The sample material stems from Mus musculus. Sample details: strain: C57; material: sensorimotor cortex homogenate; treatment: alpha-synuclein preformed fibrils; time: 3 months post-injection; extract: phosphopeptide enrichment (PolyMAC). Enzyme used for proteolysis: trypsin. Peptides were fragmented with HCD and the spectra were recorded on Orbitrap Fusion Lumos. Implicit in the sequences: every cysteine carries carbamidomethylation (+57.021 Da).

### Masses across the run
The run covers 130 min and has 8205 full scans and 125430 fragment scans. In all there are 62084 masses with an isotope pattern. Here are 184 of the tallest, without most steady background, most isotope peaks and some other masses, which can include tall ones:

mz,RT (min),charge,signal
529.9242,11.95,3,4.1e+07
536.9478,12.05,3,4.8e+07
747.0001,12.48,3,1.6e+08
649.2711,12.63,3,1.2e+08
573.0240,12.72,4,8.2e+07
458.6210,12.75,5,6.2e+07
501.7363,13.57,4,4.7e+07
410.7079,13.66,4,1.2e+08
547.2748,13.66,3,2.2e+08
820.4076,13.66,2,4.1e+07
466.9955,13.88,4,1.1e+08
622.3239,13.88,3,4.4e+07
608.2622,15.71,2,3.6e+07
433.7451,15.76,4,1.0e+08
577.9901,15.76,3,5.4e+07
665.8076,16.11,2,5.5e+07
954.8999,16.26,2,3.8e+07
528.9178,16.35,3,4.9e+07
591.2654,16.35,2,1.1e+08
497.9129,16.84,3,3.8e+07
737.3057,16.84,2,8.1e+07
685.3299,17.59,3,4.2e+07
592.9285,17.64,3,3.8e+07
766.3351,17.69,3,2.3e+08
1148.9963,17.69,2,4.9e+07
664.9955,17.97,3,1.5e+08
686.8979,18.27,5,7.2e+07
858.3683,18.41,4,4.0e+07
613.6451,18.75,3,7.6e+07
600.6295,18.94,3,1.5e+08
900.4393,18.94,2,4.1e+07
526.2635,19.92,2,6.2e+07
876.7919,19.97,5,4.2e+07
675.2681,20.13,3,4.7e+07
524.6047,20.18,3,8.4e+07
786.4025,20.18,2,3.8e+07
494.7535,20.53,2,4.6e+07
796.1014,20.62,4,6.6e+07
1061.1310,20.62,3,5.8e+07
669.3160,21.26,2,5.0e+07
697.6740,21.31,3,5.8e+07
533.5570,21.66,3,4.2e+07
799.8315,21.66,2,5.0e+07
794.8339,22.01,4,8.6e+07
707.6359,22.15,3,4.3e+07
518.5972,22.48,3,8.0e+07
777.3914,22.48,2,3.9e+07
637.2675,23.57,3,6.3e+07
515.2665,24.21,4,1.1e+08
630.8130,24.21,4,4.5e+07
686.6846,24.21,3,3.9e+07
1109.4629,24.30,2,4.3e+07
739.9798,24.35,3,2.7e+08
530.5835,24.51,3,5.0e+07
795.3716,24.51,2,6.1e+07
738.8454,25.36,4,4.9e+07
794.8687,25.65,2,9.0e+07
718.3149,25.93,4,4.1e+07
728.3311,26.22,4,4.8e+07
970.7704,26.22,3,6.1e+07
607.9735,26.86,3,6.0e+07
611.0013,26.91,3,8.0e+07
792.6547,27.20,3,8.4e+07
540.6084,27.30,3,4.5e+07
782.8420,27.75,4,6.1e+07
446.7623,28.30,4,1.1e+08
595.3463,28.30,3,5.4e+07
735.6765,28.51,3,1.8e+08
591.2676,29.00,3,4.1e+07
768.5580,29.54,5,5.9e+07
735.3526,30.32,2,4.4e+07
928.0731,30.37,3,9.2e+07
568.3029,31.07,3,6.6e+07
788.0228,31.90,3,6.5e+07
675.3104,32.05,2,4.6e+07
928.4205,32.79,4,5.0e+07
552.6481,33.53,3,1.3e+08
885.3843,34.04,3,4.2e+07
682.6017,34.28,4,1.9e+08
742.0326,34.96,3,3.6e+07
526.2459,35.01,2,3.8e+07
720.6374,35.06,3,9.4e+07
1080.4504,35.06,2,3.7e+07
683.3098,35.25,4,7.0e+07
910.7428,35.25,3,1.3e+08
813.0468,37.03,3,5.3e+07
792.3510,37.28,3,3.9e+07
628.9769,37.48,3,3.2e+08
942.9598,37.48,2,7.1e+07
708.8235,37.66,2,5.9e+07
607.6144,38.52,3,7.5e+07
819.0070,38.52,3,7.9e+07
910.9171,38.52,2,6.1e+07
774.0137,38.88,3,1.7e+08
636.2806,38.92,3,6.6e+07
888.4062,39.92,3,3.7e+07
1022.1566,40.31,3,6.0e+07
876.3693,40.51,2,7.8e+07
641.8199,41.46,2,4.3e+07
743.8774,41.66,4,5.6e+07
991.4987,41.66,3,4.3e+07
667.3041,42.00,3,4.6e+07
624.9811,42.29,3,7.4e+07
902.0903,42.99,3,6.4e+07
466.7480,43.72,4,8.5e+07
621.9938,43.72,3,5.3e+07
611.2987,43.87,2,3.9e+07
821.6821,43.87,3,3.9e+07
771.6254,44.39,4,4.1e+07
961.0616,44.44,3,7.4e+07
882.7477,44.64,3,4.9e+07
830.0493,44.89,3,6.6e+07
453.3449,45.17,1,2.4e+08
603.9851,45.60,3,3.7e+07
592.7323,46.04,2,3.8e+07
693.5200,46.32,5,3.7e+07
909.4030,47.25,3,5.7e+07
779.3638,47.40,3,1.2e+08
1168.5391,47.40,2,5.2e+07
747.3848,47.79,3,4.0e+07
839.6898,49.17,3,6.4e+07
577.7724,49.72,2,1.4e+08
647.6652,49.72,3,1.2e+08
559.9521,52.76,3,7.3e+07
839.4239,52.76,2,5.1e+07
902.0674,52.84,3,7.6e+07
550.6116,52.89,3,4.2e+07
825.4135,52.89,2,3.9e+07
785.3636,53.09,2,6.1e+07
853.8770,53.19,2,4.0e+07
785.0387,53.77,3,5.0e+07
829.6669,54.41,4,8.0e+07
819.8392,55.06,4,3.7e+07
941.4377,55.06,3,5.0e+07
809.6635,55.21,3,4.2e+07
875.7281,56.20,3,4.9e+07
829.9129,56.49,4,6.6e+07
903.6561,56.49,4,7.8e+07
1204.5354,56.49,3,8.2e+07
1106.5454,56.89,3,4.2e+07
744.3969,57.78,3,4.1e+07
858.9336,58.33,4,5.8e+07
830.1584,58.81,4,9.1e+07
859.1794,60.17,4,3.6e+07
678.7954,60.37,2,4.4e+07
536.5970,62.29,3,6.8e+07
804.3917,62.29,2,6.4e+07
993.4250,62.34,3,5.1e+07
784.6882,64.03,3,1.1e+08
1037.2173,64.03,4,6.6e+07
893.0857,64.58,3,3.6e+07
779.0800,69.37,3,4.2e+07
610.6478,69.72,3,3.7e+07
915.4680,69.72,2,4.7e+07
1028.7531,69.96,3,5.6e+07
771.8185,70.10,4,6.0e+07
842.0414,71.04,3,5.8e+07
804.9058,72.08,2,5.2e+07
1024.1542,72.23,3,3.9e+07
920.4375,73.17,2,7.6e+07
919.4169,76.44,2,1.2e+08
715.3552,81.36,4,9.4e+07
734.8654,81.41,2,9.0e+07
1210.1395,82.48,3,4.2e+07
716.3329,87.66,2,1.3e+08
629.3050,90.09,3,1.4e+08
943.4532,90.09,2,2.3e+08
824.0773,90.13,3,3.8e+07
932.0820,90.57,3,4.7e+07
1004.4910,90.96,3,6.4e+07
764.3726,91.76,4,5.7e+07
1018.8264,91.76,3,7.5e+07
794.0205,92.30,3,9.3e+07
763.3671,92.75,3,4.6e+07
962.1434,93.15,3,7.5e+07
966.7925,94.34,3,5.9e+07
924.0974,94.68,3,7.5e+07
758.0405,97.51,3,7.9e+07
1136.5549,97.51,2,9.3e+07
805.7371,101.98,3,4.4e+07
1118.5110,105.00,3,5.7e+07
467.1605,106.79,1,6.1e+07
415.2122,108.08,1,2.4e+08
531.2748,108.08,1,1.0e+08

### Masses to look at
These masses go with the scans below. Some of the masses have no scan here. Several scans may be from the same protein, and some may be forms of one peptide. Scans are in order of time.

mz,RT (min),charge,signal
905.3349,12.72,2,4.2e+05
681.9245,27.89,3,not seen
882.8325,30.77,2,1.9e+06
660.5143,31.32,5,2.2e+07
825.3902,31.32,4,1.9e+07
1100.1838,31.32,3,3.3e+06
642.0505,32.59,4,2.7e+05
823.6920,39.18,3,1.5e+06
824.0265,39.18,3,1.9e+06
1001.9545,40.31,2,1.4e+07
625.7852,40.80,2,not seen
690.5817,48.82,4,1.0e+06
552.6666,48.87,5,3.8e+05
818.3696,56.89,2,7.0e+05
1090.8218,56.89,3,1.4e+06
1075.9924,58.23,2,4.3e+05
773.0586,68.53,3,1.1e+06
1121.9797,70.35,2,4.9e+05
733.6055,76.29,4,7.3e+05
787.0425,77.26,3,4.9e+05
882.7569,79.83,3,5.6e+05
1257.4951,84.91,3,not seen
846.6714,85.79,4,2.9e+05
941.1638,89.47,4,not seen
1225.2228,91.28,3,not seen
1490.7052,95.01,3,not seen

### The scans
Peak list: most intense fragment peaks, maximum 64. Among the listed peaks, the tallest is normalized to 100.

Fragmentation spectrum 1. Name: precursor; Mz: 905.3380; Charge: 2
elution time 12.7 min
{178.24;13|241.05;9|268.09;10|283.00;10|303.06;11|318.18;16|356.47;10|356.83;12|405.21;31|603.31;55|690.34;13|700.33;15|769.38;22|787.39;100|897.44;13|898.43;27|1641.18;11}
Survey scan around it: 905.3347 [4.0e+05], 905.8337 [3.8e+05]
What it could be:
1. SQS(ph)S(ph)DTEQPSPTSGGGK, probability 0.25
2. S(ph)QSS(ph)DTEQPSPTSGGGK, probability 0.20
3. S(ph)QS(ph)SDTEQPSPTSGGGK, probability 0.20
4. SQSS(ph)DT(ph)EQPSPTSGGGK, probability 0.10
Protein: Eukaryotic translation initiation factor 4B (Eif4b, Q8BGD9), if the peptide is right
Fragment matches (first sequence):
ion	m/z
y4	318.18
y5	405.21
y7	603.31
y8	690.34
y9-H2O	769.38
y9	787.39
y10-H2O	897.44
y10-NH3	898.43

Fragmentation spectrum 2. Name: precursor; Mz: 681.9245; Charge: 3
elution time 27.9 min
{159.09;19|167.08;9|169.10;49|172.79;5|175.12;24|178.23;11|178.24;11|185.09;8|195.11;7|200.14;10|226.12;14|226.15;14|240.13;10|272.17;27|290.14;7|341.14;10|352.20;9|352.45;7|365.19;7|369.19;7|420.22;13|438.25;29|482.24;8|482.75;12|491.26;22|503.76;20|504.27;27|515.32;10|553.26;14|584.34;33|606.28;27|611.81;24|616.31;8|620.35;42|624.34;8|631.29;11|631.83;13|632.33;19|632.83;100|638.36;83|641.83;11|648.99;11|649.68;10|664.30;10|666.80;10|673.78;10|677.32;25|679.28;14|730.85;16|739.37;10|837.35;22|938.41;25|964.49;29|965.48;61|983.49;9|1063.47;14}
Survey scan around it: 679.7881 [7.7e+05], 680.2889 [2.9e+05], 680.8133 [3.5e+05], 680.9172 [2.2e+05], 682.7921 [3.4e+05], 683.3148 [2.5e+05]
What it could be:
1. AKS(ph)PSSDS(ph)WTCADASTGR, probability 0.30
2. AKS(ph)PSS(ph)DSWTCADASTGR, probability 0.20
3. AKS(ph)PS(ph)SDSWTCADASTGR, probability 0.15
4. AKSPS(ph)SDS(ph)WTCADASTGR, probability 0.10
Protein: ADP-ribosylation factor GTPase-activating protein 1 (Arfgap1, Q9EPJ9), if the peptide is right
Fragment matches (first sequence):
ion	m/z
Imm-W	159.09
y1	175.12
b2	200.14
y4	420.22
y5	491.26
y6	606.28
y7	677.32
y8	837.35
y9	938.41

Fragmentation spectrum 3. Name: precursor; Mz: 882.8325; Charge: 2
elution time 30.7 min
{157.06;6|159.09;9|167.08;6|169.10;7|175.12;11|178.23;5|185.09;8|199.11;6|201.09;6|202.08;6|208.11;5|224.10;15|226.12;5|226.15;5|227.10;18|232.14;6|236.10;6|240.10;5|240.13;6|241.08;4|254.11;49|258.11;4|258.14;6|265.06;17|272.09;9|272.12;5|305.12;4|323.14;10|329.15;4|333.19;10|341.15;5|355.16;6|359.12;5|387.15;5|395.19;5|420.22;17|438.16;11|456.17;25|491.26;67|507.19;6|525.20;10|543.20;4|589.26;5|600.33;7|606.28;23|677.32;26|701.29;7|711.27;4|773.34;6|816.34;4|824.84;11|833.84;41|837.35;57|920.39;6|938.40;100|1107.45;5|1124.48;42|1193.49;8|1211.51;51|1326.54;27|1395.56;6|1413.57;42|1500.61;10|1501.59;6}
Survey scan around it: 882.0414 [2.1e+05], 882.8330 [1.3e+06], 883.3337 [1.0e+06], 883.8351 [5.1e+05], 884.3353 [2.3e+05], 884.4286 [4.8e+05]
What it could be:
1. S(ph)PSSDSWTCADASTGR, probability 0.98
Protein: ADP-ribosylation factor GTPase-activating protein 1 (Arfgap1, Q9EPJ9)
Fragment matches:
ion	m/z
Imm-W	159.09
b2-H3PO4	167.08
y1	175.12
internal PS	185.09
y2	232.14
b3-H3PO4	254.11
b2	265.06
internal PSS	272.12
y3	333.19
b4-H3PO4	341.15
internal PSSD	387.15
y4	420.22
b5-H3PO4	456.17
y5	491.26
b6-H3PO4	543.20
y6-NH3	589.26
y6	606.28
y7	677.32
prec-H3PO4^2+	833.84
y8	837.35
y9-H2O	920.39
y9	938.40
y10-NH3	1107.45
y10	1124.48
y11-H2O	1193.49
y11	1211.51
y12	1326.54
y13-H2O	1395.56
y13	1413.57
y14	1500.61

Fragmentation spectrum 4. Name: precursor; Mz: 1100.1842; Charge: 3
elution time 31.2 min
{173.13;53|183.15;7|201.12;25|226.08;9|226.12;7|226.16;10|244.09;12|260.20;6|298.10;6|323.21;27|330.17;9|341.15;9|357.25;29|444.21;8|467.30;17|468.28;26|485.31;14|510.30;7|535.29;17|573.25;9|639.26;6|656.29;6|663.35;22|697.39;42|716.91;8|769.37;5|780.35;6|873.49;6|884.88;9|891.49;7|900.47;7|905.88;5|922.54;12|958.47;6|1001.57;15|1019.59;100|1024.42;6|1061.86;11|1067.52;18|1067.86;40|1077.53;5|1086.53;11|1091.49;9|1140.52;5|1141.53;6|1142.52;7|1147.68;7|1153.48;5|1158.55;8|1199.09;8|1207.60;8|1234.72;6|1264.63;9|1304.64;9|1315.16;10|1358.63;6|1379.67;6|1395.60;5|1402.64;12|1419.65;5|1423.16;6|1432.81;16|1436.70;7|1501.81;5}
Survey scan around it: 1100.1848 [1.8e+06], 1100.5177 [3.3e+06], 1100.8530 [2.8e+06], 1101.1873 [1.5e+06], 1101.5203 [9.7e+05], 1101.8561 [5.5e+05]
What it could be:
1. SLENETLNKEEDCHS(ph)PTSKPPKPDQPLK, probability 0.99
Protein: Eukaryotic translation initiation factor 4B (Eif4b, Q8BGD9)
Fragment matches:
ion	m/z
a2	173.13
b2	201.12
internal EN-H2O	226.08
internal QP	226.12
internal KP	226.16
internal EN	244.09
y2	260.20
internal CH	298.10
internal KPP	323.21
b3	330.17
internal PDQ	341.15
y3	357.25
b4	444.21
y4-H2O	467.30
y4-NH3	468.28
y4	485.31
y9^2+	510.30
internal PPKPD	535.29
b5	573.25
b6-H2O	656.29
internal PPKPDQ	663.35
y6	697.39
y13^2+	716.91
b7-H2O	769.37
b15-H3PO4^2+	884.88
y8	922.54
y9-H2O	1001.57
y9	1019.59
prec-H3PO4^3+	1067.52
prec-H3PO4^3+ iso1	1067.86
y19-H3PO4^2+	1086.53
b19-H3PO4^2+	1091.49
b10-NH3	1141.53
y10	1147.68
y21-H3PO4^2+	1207.60
y11	1234.72
b24-H3PO4^2+	1358.63
b12	1402.64
y24-NH3^2+	1419.65
y13	1432.81

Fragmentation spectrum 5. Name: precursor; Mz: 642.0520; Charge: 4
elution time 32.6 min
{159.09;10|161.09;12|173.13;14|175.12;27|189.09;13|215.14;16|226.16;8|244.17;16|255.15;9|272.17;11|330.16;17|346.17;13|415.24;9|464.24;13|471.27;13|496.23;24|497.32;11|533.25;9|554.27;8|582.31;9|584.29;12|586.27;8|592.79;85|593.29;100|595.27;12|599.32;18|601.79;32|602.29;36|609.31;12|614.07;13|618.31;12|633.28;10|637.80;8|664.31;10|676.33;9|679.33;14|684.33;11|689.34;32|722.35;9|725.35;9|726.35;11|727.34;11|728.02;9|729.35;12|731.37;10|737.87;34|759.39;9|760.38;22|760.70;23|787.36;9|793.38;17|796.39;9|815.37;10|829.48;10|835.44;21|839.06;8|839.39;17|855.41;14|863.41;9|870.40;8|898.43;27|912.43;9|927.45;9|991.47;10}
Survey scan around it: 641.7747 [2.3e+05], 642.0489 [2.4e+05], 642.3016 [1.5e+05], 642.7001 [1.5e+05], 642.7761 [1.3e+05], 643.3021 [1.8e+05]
What it could be:
1. STPSLSVHS(ph)DSRPPSSTYQQAPR, probability 0.65
2. STPSLS(ph)VHSDSRPPSSTYQQAPR, probability 0.10
Protein: Actin-binding LIM protein 2 (Ablim2, Q8BL65), if the peptide is right
Fragment matches (first sequence):
ion	m/z
a2	161.09
y1	175.12
b2	189.09
y2-NH3	255.15
y2	272.17
y4	471.27
y5	599.32
prec-NH3^4+	637.80
y13^2+	737.87
y16-H3PO4^2+	898.43
y18-H3PO4^2+	991.47

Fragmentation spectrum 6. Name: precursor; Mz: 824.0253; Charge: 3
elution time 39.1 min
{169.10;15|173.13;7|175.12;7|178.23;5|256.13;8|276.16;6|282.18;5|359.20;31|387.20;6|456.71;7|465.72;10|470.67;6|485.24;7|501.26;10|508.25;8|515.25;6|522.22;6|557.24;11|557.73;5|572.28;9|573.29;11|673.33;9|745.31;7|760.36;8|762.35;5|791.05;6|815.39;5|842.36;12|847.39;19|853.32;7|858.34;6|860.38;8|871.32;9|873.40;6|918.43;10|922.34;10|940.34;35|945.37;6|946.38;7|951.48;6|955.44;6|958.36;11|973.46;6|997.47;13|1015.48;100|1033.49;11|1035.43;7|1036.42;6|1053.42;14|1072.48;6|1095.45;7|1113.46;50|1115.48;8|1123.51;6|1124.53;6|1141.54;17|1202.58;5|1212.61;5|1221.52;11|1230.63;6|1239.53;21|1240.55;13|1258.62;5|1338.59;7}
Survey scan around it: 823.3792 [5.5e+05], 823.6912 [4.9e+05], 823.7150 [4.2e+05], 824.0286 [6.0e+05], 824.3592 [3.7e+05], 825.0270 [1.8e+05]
What it could be:
1. ETRTS(ph)SESIVSVPASSTSGS(ph)PSR via the M+1 peak, probability 0.35
2. ETRT(ph)SSESIVSVPASSTSGS(ph)PSR via the M+1 peak, probability 0.30
3. ETRTSS(ph)ESIVSVPASSTSGS(ph)PSR via the M+1 peak, probability 0.15
4. ET(ph)RTSSESIVSVPASSTSGS(ph)PSR via the M+1 peak, probability 0.10
Protein: Actin-binding LIM protein 2 (Ablim2, Q8BL65)
Fragment matches (first sequence):
ion	m/z
internal PA	169.10
y1	175.12
internal PAS	256.13
y3	359.20
b3	387.20
b8-H2O^2+	470.67
y5-H3PO4	485.24
y11-H3PO4^2+	508.25
y11^2+	557.24
y6-H3PO4	572.28
y6-H3PO4 iso1	573.29
y7-H3PO4	673.33
y8-H3PO4	760.36
y9-H3PO4	847.39
b7-H2O	853.32
y8	858.34
b8-H3PO4	860.38
b7	871.32
y10-H3PO4	918.43
b8-H2O	940.34
y9	945.37
y9 iso1	946.38
b8	958.36
b9-H3PO4	973.46
y11-H3PO4	1015.48
b9-H2O	1053.42
y11-H2O	1095.45
y11	1113.46
b11-H2O	1239.53
b12-H3PO4	1258.62
b12-H2O	1338.59

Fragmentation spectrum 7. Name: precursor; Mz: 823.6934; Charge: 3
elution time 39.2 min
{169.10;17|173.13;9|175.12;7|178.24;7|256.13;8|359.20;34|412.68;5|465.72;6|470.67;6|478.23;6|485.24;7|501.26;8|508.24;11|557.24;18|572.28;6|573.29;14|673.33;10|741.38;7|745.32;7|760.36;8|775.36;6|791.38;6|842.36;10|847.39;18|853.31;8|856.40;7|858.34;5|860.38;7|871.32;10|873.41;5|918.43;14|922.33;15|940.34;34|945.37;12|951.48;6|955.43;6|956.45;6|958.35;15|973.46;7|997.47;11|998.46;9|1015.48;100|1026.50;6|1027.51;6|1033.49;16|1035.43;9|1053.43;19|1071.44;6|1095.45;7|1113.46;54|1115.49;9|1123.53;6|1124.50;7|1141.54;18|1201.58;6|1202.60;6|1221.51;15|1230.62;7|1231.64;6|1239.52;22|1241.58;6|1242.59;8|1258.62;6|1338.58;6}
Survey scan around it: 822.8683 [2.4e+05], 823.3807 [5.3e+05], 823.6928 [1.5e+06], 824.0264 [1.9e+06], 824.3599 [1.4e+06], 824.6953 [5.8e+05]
What it could be:
1. ETRTS(ph)SESIVSVPASSTSGS(ph)PSR, probability 0.35
2. ET(ph)RTSSESIVSVPASSTSGS(ph)PSR, probability 0.20
3. ETRT(ph)SSESIVSVPASSTSGS(ph)PSR, probability 0.20
4. ETRTSS(ph)ESIVSVPASSTSGS(ph)PSR, probability 0.10
Protein: Actin-binding LIM protein 2 (Ablim2, Q8BL65)
Fragment matches (first sequence):
ion	m/z
internal PA	169.10
y1	175.12
internal PAS	256.13
y3	359.20
b8-H2O^2+	470.67
y5-H3PO4	485.24
y11-H3PO4^2+	508.24
y11^2+	557.24
y6-H3PO4	572.28
y7-H3PO4	673.33
y8-H3PO4	760.36
y9-H3PO4	847.39
b7-H2O	853.31
y8	858.34
b8-H3PO4	860.38
b7	871.32
y10-H3PO4	918.43
b8-H2O	940.34
y9	945.37
b8	958.35
b9-H3PO4	973.46
y11-H3PO4	1015.48
b9-H2O	1053.43
b9	1071.44
y11-H2O	1095.45
y11	1113.46
y13-H3PO4	1201.58
b11-H2O	1239.52
b12-H3PO4	1258.62

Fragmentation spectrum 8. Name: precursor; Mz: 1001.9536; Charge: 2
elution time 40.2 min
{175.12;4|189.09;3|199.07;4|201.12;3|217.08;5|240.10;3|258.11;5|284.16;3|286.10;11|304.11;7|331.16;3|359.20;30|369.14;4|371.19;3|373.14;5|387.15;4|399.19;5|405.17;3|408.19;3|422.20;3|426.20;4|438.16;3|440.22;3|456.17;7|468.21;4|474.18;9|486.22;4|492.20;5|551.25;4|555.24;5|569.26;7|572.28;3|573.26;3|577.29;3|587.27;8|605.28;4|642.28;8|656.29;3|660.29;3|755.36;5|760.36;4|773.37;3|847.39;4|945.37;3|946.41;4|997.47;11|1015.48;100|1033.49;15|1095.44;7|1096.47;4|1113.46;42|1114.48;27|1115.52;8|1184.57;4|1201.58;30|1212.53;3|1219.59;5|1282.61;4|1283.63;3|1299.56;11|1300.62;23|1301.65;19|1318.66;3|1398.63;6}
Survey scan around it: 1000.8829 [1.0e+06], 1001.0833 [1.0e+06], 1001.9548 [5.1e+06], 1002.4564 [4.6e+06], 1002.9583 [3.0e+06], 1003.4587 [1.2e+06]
What it could be:
1. TSSESIVSVPASSTSGS(ph)PSR, probability 0.75
2. TSSESIVSVPASSTS(ph)GSPSR, probability 0.15
Protein: Actin-binding LIM protein 2 (Ablim2, Q8BL65)
Fragment matches (first sequence):
ion	m/z
y1	175.12
b2	189.09
internal SE-H2O	199.07
internal SI	201.12
internal SE	217.08
b3-H2O	258.11
internal SVP	284.16
internal SSE-H2O	286.10
internal SSE	304.11
y3	359.20
b4-H2O	387.15
b4	405.17
b5-H2O	474.18
b5	492.20
y6-H3PO4	572.28
a6	577.29
b6-H2O	587.27
b6	605.28
y8-H3PO4	760.36
b8-H2O	773.37
y9-H3PO4	847.39
y9	945.37
y11-H3PO4	1015.48
y11-H2O	1095.44
y11	1113.46
y13-H3PO4	1201.58
y12	1212.53
y13	1299.56
y14	1398.63

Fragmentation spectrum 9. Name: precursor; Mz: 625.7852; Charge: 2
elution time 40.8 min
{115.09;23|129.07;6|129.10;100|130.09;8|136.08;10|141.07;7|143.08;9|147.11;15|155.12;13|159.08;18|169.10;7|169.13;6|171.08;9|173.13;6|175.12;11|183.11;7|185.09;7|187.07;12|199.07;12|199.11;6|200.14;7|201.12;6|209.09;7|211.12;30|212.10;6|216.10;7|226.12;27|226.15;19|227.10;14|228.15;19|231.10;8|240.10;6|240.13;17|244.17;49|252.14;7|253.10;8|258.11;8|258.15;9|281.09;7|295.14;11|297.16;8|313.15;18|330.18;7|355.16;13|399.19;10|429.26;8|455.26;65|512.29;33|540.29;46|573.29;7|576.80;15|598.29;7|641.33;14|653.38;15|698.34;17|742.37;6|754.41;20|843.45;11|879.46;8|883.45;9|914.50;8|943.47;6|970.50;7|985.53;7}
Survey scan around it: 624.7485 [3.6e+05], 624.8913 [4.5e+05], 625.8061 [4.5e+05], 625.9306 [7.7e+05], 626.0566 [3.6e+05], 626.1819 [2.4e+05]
What it could be:
1. S(ph)LSELADPNPK, probability 0.85
2. SLS(ph)ELADPNPK, probability 0.05
Protein: PH and SEC7 domain-containing protein 1 (Psd, Q5DTT2)
Fragment matches (first sequence):
ion	m/z
y1-H2O	129.10
y1-NH3	130.09
y1	147.11
b2-H3PO4	183.11
y2-H2O	226.15
y2	244.17
a2	253.10
b2	281.09
b4-H3PO4	399.19
y4	455.26
prec-H3PO4^2+	576.80
y6	641.33
b7-H3PO4	698.34
y7	754.41
y8	883.45
y9	970.50

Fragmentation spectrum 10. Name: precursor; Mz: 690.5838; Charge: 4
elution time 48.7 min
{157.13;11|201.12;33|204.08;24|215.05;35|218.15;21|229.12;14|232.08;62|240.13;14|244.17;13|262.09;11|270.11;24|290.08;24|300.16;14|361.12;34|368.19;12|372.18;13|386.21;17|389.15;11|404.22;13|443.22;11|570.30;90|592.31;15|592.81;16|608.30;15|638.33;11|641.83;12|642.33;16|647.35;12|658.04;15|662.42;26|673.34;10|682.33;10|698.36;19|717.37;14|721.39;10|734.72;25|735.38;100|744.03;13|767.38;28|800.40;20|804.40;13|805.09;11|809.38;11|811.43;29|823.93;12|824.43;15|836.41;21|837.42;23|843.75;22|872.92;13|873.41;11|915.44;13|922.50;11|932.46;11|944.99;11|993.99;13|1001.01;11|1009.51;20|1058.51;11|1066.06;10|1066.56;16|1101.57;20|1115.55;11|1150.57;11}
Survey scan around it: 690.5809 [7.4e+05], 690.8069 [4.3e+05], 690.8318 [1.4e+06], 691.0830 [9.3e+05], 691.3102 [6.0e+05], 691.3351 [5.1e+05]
What it could be:
1. ACEVALEEIKVETEKQS(ph)PPHGEAK, probability 0.98
Protein: Brefeldin A-inhibited guanine nucleotide-exchange protein 1 (Arfgef1, G3X9K3)
Fragment matches:
ion	m/z
y2-NH3	201.12
a2	204.08
y2	218.15
internal EV	229.12
b2	232.08
internal CE-CO	262.09
internal CE	290.08
internal EVA	300.16
b3	361.12
y7^2+	368.19
internal LEE	372.18
internal CEV	389.15
y4	404.22
internal ALEE	443.22
y6	638.33
y7-H2O	717.37
y7	735.38
y20^3+	767.38
y21^3+	800.40
y8-H3PO4	804.40
y15-H3PO4^2+	823.93
y15-H3PO4^2+ iso1	824.43
y15^2+	872.92
y9-H3PO4	932.46
y17-H3PO4^2+	944.99
y17^2+	993.99
y18-H3PO4^2+	1009.51
y18^2+	1058.51
y19-H3PO4^2+	1066.06
y19-H3PO4^2+ iso1	1066.56
y20-H3PO4^2+	1101.57
y20^2+	1150.57

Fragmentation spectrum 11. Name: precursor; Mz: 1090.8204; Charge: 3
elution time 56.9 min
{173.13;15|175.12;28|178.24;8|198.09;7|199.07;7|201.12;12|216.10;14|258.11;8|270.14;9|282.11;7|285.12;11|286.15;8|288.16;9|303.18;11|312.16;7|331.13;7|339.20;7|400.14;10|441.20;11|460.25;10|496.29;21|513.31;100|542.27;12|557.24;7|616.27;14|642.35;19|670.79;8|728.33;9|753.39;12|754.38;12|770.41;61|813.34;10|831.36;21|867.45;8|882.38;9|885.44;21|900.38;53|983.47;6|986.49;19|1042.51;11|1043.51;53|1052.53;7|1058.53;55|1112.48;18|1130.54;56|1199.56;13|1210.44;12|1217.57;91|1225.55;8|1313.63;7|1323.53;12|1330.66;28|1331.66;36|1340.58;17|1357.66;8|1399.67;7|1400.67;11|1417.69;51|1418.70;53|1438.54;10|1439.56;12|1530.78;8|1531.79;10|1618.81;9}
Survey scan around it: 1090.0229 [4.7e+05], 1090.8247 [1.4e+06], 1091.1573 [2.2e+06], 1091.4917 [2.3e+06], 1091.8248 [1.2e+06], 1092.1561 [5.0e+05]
What it could be:
1. GDADTRTNS(ph)PDLDSQSLSLSSGTDQEPLQR, probability 0.95
Protein: Actin-binding LIM protein 2 (Ablim2, Q8BL65)
Fragment matches:
ion	m/z
internal SL-CO	173.13
y1	175.12
internal SL	201.12
a3	216.10
internal QE	258.11
internal SLS-H2O	270.14
y2-NH3	286.15
internal SLS	288.16
y2	303.18
internal DSQ	331.13
internal PLQ	339.20
y4-NH3	496.29
y4	513.31
b6	616.27
y5	642.35
b13-H3PO4^2+	670.79
y6-NH3	753.39
y6	770.41
b8-H2O	813.34
b8	831.36
y7	885.44
b9-H3PO4	900.38
y8	986.49
y9	1043.51
y10	1130.54
y11-H2O	1199.56
b11	1210.44
y11	1217.57
b12-H3PO4	1225.55
y12-NH3	1313.63
b12	1323.53
y12	1330.66
y12 iso1	1331.66
b13-H3PO4	1340.58
y13-NH3	1400.67
y13	1417.69
y13 iso1	1418.70
b13	1438.54
y14	1530.78
y14 iso1	1531.79

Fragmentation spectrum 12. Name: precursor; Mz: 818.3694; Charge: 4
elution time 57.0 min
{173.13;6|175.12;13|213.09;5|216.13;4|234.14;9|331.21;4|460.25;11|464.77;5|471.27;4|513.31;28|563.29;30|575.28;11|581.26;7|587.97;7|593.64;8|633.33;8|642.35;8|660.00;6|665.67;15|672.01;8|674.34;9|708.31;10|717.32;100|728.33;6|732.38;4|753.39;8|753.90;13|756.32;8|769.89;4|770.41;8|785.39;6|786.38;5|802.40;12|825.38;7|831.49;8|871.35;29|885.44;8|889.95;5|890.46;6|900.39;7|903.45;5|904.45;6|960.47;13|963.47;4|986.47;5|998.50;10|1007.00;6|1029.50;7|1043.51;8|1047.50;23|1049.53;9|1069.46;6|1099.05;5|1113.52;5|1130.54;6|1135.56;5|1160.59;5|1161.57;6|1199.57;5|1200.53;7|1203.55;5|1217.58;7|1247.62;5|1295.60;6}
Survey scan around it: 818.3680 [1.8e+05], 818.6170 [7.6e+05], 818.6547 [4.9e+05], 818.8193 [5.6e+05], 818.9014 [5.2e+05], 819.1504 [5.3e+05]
The same neutral mass as scan 11, at another charge and at about the same time. Recurring here: scan 11's y1, y4, y5, y6, y7, y9, y10 and y11.
What it could be:
1. GDADTRTNS(ph)PDLDSQSLSLSSGTDQEPLQR, probability 0.60
2. GDADT(ph)RTNSPDLDSQSLSLSSGTDQEPLQR, probability 0.05
3. GDADTRTNSPDLDSQS(ph)LSLSSGTDQEPLQR, probability 0.05
4. GDADTRTNSPDLDS(ph)QSLSLSSGTDQEPLQR, probability 0.05
Protein: Actin-binding LIM protein 2 (Ablim2, Q8BL65), if the peptide is right
Fragment matches (first sequence):
ion	m/z
y1	175.12
y4	513.31
y5	642.35
b7	717.32
y6-NH3	753.39
y6	770.41
y7	885.44
b9-H3PO4	900.39
y9	1043.51
y10-NH3	1113.52
y10	1130.54
y11-H2O	1199.57
y11	1217.58

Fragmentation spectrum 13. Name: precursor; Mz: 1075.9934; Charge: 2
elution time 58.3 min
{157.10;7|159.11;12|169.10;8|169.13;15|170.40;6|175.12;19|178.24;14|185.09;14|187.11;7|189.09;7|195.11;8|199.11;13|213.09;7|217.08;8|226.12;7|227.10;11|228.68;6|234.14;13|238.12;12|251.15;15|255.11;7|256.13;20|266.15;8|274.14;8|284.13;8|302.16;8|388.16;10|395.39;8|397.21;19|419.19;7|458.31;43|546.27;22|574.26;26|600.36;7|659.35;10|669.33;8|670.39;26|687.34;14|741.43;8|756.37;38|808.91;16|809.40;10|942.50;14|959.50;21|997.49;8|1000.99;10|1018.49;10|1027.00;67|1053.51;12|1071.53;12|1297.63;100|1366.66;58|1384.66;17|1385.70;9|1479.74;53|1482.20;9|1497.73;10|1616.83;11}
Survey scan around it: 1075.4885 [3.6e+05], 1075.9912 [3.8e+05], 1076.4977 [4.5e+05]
What it could be:
1. SVSYHLS(ph)PEENSAPDALVR, probability 0.99
Protein: Protein phosphatase 1 regulatory subunit 16A (Ppp1r16a, Q923M0)
Fragment matches:
ion	m/z
a2	159.11
b2-H2O	169.10
y1	175.12
internal PD-CO	185.09
b2	187.11
internal PE-CO	199.11
internal PD	213.09
internal PE	227.10
internal HL	251.15
b3-H2O	256.13
b3	274.14
internal APD	284.13
internal SYH	388.16
internal PDAL	397.21
b4-H2O	419.19
y4	458.31
a5	546.27
b5	574.26
a6	659.35
b6-H2O	669.33
y6	670.39
b6	687.34
y7	741.43
b7-H3PO4	756.37
y15-H3PO4^2+	808.91
y9	942.50
prec-H3PO4^2+	1027.00
y10	1071.53
y12	1297.63
y13-H3PO4	1366.66
y14-H3PO4	1479.74

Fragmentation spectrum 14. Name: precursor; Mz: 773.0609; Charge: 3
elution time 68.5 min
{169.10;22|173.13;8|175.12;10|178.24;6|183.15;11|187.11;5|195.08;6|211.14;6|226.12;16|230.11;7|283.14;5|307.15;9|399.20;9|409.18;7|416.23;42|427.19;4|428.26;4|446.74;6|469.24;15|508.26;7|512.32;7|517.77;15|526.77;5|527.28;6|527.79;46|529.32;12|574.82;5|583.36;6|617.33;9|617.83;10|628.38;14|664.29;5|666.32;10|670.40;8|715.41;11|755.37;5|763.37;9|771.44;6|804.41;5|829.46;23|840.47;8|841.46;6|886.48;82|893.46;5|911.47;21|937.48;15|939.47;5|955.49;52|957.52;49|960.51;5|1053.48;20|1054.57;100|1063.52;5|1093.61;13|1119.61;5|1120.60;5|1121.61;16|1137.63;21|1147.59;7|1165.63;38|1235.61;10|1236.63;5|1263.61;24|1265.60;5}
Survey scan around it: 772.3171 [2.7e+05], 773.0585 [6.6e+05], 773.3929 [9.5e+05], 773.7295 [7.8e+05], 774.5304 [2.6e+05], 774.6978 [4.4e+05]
What it could be:
1. LRLEASTS(ph)DPLPAGGGSVLPGSR, probability 0.90
2. LRLEAST(ph)SDPLPAGGGSVLPGSR, probability 0.05
Protein: PH and SEC7 domain-containing protein 1 (Psd, Q5DTT2)
Fragment matches (first sequence):
ion	m/z
internal PA	169.10
y1	175.12
internal PL-CO	183.15
internal SV	187.11
internal PL	211.14
internal PAG	226.12
internal PAGG	283.14
y4-NH3	399.20
y4	416.23
b4	512.32
b10-H3PO4^2+	526.77
y12^2+	527.79
y5	529.32
b5	583.36
y6	628.38
b6	670.40
y7	715.41
b7	771.44
y9	829.46
b8-H3PO4	840.47
y10	886.48
b9-H3PO4	955.49
y11	957.52
b9	1053.48
y12	1054.57
b22-NH3^2+	1063.52
b11-H3PO4	1165.63
a11	1235.61
b11	1263.61

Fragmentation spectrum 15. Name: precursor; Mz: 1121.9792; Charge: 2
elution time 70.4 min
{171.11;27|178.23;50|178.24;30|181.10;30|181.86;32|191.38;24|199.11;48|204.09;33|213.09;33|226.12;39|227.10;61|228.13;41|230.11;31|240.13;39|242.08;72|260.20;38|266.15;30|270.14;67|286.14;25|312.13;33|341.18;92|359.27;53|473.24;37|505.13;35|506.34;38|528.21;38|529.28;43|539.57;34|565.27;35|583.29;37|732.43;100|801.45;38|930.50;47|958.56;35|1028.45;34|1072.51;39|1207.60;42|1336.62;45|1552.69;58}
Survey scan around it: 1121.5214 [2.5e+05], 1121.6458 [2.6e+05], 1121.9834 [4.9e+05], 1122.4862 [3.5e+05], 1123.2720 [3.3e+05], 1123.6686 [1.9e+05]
What it could be:
1. AVDSGYDTENYES(ph)PEFVLK, probability 0.99
Protein: Serine/threonine-protein kinase LMTK1 (Aatk, Q80YE4)
Fragment matches:
ion	m/z
b2	171.11
y2	260.20
b3	286.14
y3	359.27
internal PEFV	473.24
y4	506.34
y6	732.43
y7-H3PO4	801.45
y8-H3PO4	930.50
y8	1028.45
y10-H3PO4	1207.60
y11-H3PO4	1336.62
y13-H3PO4	1552.69

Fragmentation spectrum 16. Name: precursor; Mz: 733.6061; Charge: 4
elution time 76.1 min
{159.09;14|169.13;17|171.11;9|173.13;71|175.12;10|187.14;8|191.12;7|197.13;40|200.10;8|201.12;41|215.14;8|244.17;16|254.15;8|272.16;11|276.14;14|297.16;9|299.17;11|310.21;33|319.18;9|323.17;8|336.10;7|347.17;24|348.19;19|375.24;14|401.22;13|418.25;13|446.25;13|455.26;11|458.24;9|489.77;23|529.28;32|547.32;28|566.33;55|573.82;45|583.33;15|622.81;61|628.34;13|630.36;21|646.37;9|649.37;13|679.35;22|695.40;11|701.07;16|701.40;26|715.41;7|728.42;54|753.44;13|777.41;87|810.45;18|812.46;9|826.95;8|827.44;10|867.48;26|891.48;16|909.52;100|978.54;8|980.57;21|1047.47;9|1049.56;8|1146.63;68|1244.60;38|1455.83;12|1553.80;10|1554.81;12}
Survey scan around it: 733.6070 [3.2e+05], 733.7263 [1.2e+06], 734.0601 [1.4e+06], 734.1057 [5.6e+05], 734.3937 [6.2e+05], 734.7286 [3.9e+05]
What it could be:
1. VATLAEGKEWSLESSPAQNWT(ph)PPQPK, probability 0.55
Protein: ADP-ribosylation factor GTPase-activating protein 1 (Arfgap1, Q9EPJ9), if the peptide is right
Fragment matches:
ion	m/z
Imm-W	159.09
b2	171.11
y2	244.17
b3-H2O	254.15
b3	272.16
y5	566.33
y6-H3PO4	649.37
y8	1047.47

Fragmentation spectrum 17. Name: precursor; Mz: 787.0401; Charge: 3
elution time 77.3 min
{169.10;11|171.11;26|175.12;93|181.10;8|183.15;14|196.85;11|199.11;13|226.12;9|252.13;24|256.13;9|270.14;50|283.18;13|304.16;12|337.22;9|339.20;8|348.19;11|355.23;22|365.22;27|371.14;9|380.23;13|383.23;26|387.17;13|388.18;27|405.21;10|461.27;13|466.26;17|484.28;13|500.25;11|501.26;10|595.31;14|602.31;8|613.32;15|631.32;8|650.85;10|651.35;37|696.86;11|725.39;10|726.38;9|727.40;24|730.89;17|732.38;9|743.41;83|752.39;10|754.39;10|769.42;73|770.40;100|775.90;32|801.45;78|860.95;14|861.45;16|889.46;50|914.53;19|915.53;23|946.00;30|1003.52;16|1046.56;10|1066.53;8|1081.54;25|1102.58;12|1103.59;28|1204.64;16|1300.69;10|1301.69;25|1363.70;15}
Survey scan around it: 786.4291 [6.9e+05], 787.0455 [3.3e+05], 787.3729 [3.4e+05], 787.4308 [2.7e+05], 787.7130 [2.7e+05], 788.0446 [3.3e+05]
What it could be:
1. S(ph)WDLGGISAPRPTPALGPGCNR, probability 0.90
Protein: PH and SEC7 domain-containing protein 1 (Psd, Q5DTT2)
Fragment matches:
ion	m/z
y1	175.12
b3-H3PO4	371.14
y13^2+	696.86
y14^2+	732.38
y15^2+	775.90
y17^2+	860.95
y17^2+ iso1	861.45
y18^2+	889.46
y19^2+	946.00
y20^2+	1003.52
Probable co-eluting peptide: GLTPTGMLPSGVLSGGK (2+, m/z 786.43): b2 171.11, y4 348.19, y5 461.27, y9 801.45, y10 914.53, y14 1300.69

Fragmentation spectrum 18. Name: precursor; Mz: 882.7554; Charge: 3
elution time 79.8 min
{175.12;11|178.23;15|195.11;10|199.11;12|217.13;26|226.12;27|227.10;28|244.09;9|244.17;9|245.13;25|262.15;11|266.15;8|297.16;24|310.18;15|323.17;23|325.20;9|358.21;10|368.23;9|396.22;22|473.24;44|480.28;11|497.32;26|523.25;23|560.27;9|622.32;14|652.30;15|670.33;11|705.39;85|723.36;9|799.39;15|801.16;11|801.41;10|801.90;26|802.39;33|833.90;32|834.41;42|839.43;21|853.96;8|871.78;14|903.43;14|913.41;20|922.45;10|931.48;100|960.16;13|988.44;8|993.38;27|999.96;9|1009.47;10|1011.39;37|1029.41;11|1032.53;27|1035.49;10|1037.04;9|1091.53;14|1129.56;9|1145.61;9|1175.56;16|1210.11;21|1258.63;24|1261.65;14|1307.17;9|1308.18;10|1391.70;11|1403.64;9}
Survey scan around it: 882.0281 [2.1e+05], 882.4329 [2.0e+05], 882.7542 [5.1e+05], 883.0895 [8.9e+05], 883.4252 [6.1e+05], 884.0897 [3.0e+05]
What it could be:
1. RVSGGSGS(ph)SSSPFLDLTPEPGAAVYK, probability 0.20
2. RVSGGS(ph)GSSSSPFLDLTPEPGAAVYK, probability 0.15
3. RVS(ph)GGSGSSSSPFLDLTPEPGAAVYK, probability 0.15
4. RVSGGSGSSSS(ph)PFLDLTPEPGAAVYK, probability 0.15
Protein: PH and SEC7 domain-containing protein 1 (Psd, Q5DTT2), if the peptide is right
Fragment matches (first sequence):
ion	m/z
internal PGA	226.12
internal PGAA	297.16
y2	310.18
b3-H2O	325.20
internal PFL	358.21
internal PGAAV	396.22
internal PFLD	473.24
y4	480.28
internal PEPGAA	523.25
y12-NH3^2+	622.32
b8-H3PO4	670.33
y7	705.39
b19-H3PO4^2+	922.45
y9	931.48
b11-H2O	1011.39
b11	1029.41
y10	1032.53
y11	1145.61
b13-H3PO4	1175.56
b15-H3PO4	1403.64

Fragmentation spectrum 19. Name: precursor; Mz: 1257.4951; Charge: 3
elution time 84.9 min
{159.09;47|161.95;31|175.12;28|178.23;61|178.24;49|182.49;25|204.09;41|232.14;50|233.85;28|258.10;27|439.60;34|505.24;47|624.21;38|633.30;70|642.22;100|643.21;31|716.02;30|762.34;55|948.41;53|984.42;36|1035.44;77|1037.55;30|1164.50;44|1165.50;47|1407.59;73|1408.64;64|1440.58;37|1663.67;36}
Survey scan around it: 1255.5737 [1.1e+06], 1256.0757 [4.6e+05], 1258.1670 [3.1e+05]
What it could be:
1. SSDS(ph)WDVWGSGSASNNKNSNSDGWESWEGASGEGR via the M+1 peak, probability 0.15
2. SS(ph)DSWDVWGSGSASNNKNSNSDGWESWEGASGEGR via the M+1 peak, probability 0.10
3. SSDSWDVWGSGS(ph)ASNNKNSNSDGWESWEGASGEGR via the M+1 peak, probability 0.10
4. SSDSWDVWGS(ph)GSASNNKNSNSDGWESWEGASGEGR via the M+1 peak, probability 0.10
Protein: ADP-ribosylation factor GTPase-activating protein 1 (Arfgap1, Q9EPJ9), if the peptide is right
Fragment matches (first sequence):
ion	m/z
Imm-W	159.09
y1	175.12
y2	232.14
y5	505.24
y7	633.30
y8	762.34
y9	948.41
y10	1035.44
y11	1164.50
y11 iso1	1165.50
y13	1407.59

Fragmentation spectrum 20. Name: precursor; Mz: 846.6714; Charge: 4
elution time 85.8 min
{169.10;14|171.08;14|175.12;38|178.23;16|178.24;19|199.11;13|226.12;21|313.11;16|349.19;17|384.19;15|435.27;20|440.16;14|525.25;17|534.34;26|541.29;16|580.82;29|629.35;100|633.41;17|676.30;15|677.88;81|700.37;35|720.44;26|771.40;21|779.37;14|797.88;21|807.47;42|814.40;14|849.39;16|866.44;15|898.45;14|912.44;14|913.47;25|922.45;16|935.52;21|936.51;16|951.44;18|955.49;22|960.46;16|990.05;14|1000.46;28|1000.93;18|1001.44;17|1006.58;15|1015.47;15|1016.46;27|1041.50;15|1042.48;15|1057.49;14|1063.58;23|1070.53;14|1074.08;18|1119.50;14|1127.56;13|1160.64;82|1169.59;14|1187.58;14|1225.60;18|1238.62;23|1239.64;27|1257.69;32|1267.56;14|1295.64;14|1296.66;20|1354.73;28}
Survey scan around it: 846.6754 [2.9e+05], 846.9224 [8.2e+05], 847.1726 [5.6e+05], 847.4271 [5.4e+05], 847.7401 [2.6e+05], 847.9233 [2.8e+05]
What it could be:
1. APPSPHIAPSPWGPSS(ph)PTGQPPPGAQSSVVIFR, probability 0.70
2. APPSPHIAPSPWGPS(ph)SPTGQPPPGAQSSVVIFR, probability 0.20
3. APPSPHIAPSPWGPSSPT(ph)GQPPPGAQSSVVIFR, probability 0.05
Protein: PH and SEC7 domain-containing protein 1 (Psd, Q5DTT2)
Fragment matches (first sequence):
ion	m/z
b2	169.10
y1	175.12
internal PT	199.11
internal QP	226.12
internal PPPG	349.19
internal PTGQ	384.19
y3	435.27
y4	534.34
y11^2+	580.82
y12^2+	629.35
y5	633.41
y13^2+	677.88
b7	700.37
y6	720.44
b8	771.40
y7	807.47
y8	935.52
b19^2+	951.44
b10	955.49
y9	1006.58
b20^2+	1015.47
y10	1063.58
y11	1160.64
b12	1238.62
y12	1257.69
b13	1295.64
y13	1354.73

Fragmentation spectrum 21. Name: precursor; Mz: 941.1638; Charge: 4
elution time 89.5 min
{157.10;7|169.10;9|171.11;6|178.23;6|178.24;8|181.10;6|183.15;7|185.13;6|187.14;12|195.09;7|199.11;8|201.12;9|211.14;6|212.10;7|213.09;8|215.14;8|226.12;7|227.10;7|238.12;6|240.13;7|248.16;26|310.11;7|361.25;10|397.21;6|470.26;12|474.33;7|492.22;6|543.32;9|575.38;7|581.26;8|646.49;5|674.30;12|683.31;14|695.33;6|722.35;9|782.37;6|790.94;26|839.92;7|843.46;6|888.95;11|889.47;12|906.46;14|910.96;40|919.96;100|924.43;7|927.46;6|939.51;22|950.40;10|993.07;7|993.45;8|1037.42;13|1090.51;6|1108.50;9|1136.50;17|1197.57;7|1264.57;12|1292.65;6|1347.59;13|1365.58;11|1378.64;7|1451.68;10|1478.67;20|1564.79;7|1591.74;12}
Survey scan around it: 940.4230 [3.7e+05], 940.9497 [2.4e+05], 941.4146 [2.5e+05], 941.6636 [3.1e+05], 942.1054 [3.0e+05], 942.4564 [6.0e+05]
What it could be: no peptide assigned

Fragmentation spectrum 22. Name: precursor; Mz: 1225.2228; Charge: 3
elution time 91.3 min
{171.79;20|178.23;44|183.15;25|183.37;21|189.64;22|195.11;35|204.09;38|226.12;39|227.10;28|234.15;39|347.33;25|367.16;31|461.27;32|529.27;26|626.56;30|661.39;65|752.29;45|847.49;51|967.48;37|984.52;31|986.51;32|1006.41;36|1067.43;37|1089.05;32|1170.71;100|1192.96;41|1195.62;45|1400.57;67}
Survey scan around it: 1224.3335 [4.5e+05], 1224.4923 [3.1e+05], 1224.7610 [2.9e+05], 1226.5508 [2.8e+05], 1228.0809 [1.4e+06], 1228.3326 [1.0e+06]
What it could be:
1. EAHESSEPEAFGEPASEGES(ph)PGPDPLLSVSLGGLSK, probability 0.50
2. EAHESSEPEAFGEPAS(ph)EGESPGPDPLLSVSLGGLSK, probability 0.10
Protein: Serine/threonine-protein kinase LMTK1 (Aatk, Q80YE4), if the peptide is right
Fragment matches (first sequence):
ion	m/z
internal EP	227.10
y2	234.15
internal PGPD	367.16
y5	461.27
y7	661.39
b7-H2O	752.29
y9	847.49
b10	1067.43
y12	1170.71
b13	1400.57

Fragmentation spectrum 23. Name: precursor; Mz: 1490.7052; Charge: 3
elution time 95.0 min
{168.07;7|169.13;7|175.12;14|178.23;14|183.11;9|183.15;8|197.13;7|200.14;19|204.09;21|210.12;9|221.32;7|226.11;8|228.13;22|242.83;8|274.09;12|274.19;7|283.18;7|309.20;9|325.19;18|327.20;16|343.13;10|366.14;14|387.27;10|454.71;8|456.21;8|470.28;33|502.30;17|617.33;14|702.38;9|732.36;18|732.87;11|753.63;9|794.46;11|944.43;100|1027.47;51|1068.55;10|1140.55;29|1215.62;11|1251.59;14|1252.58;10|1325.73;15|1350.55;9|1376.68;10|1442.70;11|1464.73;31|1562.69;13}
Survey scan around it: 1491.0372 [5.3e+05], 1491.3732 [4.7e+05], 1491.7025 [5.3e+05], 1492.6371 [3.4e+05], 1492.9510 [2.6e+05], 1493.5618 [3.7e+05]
What it could be:
1. QVVPPFKPNISGEFGLDNFDSQFTNEPVQLT(ph)PDDDDIVR, probability 0.90
Protein: Protein kinase C iota type (Prkci, Q62074)
Fragment matches:
ion	m/z
internal VP-CO	169.13
y1	175.12
internal VP	197.13
a2	200.14
b2-H2O	210.12
b2	228.13
y2	274.19
b3-H2O	309.20
internal PNI	325.19
b3	327.20
y3	387.27
internal PPFK	470.28
y4	502.30
y5	617.33
y6	732.36
y13-H3PO4^2+	732.87
y8	944.43
y17^2+	1027.47
y10-H3PO4	1140.55
y13-H3PO4	1464.73

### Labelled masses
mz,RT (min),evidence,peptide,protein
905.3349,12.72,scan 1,SQS(ph)S(ph)DTEQPSPTSGGGK (only a guess),"Eif4b, if the peptide is right"
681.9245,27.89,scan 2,AKS(ph)PSSDS(ph)WTCADASTGR (only a guess),"Arfgap1, if the peptide is right"
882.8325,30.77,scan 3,S(ph)PSSDSWTCADASTGR,Arfgap1
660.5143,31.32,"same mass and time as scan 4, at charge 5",SLENETLNKEEDCHS(ph)PTSKPPKPDQPLK,Eif4b
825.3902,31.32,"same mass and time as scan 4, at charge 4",SLENETLNKEEDCHS(ph)PTSKPPKPDQPLK,Eif4b
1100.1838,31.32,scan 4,SLENETLNKEEDCHS(ph)PTSKPPKPDQPLK,Eif4b
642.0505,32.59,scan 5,STPSLSVHS(ph)DSRPPSSTYQQAPR (uncertain),"Ablim2, if the peptide is right"
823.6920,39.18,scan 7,ETRTS(ph)SESIVSVPASSTSGS(ph)PSR (site uncertain),Ablim2
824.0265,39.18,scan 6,ETRTS(ph)SESIVSVPASSTSGS(ph)PSR via the M+1 peak (site uncertain),Ablim2
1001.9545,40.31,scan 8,TSSESIVSVPASSTSGS(ph)PSR (site uncertain),Ablim2
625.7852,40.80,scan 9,S(ph)LSELADPNPK (site uncertain),Psd
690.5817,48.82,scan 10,ACEVALEEIKVETEKQS(ph)PPHGEAK,Arfgef1
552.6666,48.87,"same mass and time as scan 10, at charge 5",ACEVALEEIKVETEKQS(ph)PPHGEAK,Arfgef1
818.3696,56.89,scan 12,GDADTRTNS(ph)PDLDSQSLSLSSGTDQEPLQR (uncertain),"Ablim2, if the peptide is right"
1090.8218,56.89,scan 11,GDADTRTNS(ph)PDLDSQSLSLSSGTDQEPLQR,Ablim2
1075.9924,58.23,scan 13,SVSYHLS(ph)PEENSAPDALVR,Ppp1r16a
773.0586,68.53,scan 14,LRLEASTS(ph)DPLPAGGGSVLPGSR (site uncertain),Psd
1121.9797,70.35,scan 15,AVDSGYDTENYES(ph)PEFVLK,Aatk
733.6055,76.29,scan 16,VATLAEGKEWSLESSPAQNWT(ph)PPQPK (uncertain),"Arfgap1, if the peptide is right"
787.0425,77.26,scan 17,S(ph)WDLGGISAPRPTPALGPGCNR,Psd
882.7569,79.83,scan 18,RVSGGSGS(ph)SSSPFLDLTPEPGAAVYK (only a guess),"Psd, if the peptide is right"
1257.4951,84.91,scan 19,SSDS(ph)WDVWGSGSASNNKNSNSDGWESWEGASGEGR via the M+1 peak (only a guess),"Arfgap1, if the peptide is right"
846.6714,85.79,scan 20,APPSPHIAPSPWGPSS(ph)PTGQPPPGAQSSVVIFR (site uncertain),Psd
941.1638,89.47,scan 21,unlabelled,-
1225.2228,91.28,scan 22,EAHESSEPEAFGEPASEGES(ph)PGPDPLLSVSLGGLSK (only a guess),"Aatk, if the peptide is right"
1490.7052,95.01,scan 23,QVVPPFKPNISGEFGLDNFDSQFTNEPVQLT(ph)PDDDDIVR,Prkci

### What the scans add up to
- Scans 6, 7, 8 and 11: 3 peptides of Actin-binding LIM protein 2 (Ablim2, Q8BL65). These scans cover residues 275-297 and 469-498 of its 612 residues. Scans 5 and 12 may belong here too.
- Scans 9, 14, 17 and 20: 4 peptides of PH and SEC7 domain-containing protein 1 (Psd, Q5DTT2). These scans cover residues 72-104, 126-147, 149-171 and 720-730 of its 1024 residues. Scan 18 may belong here too.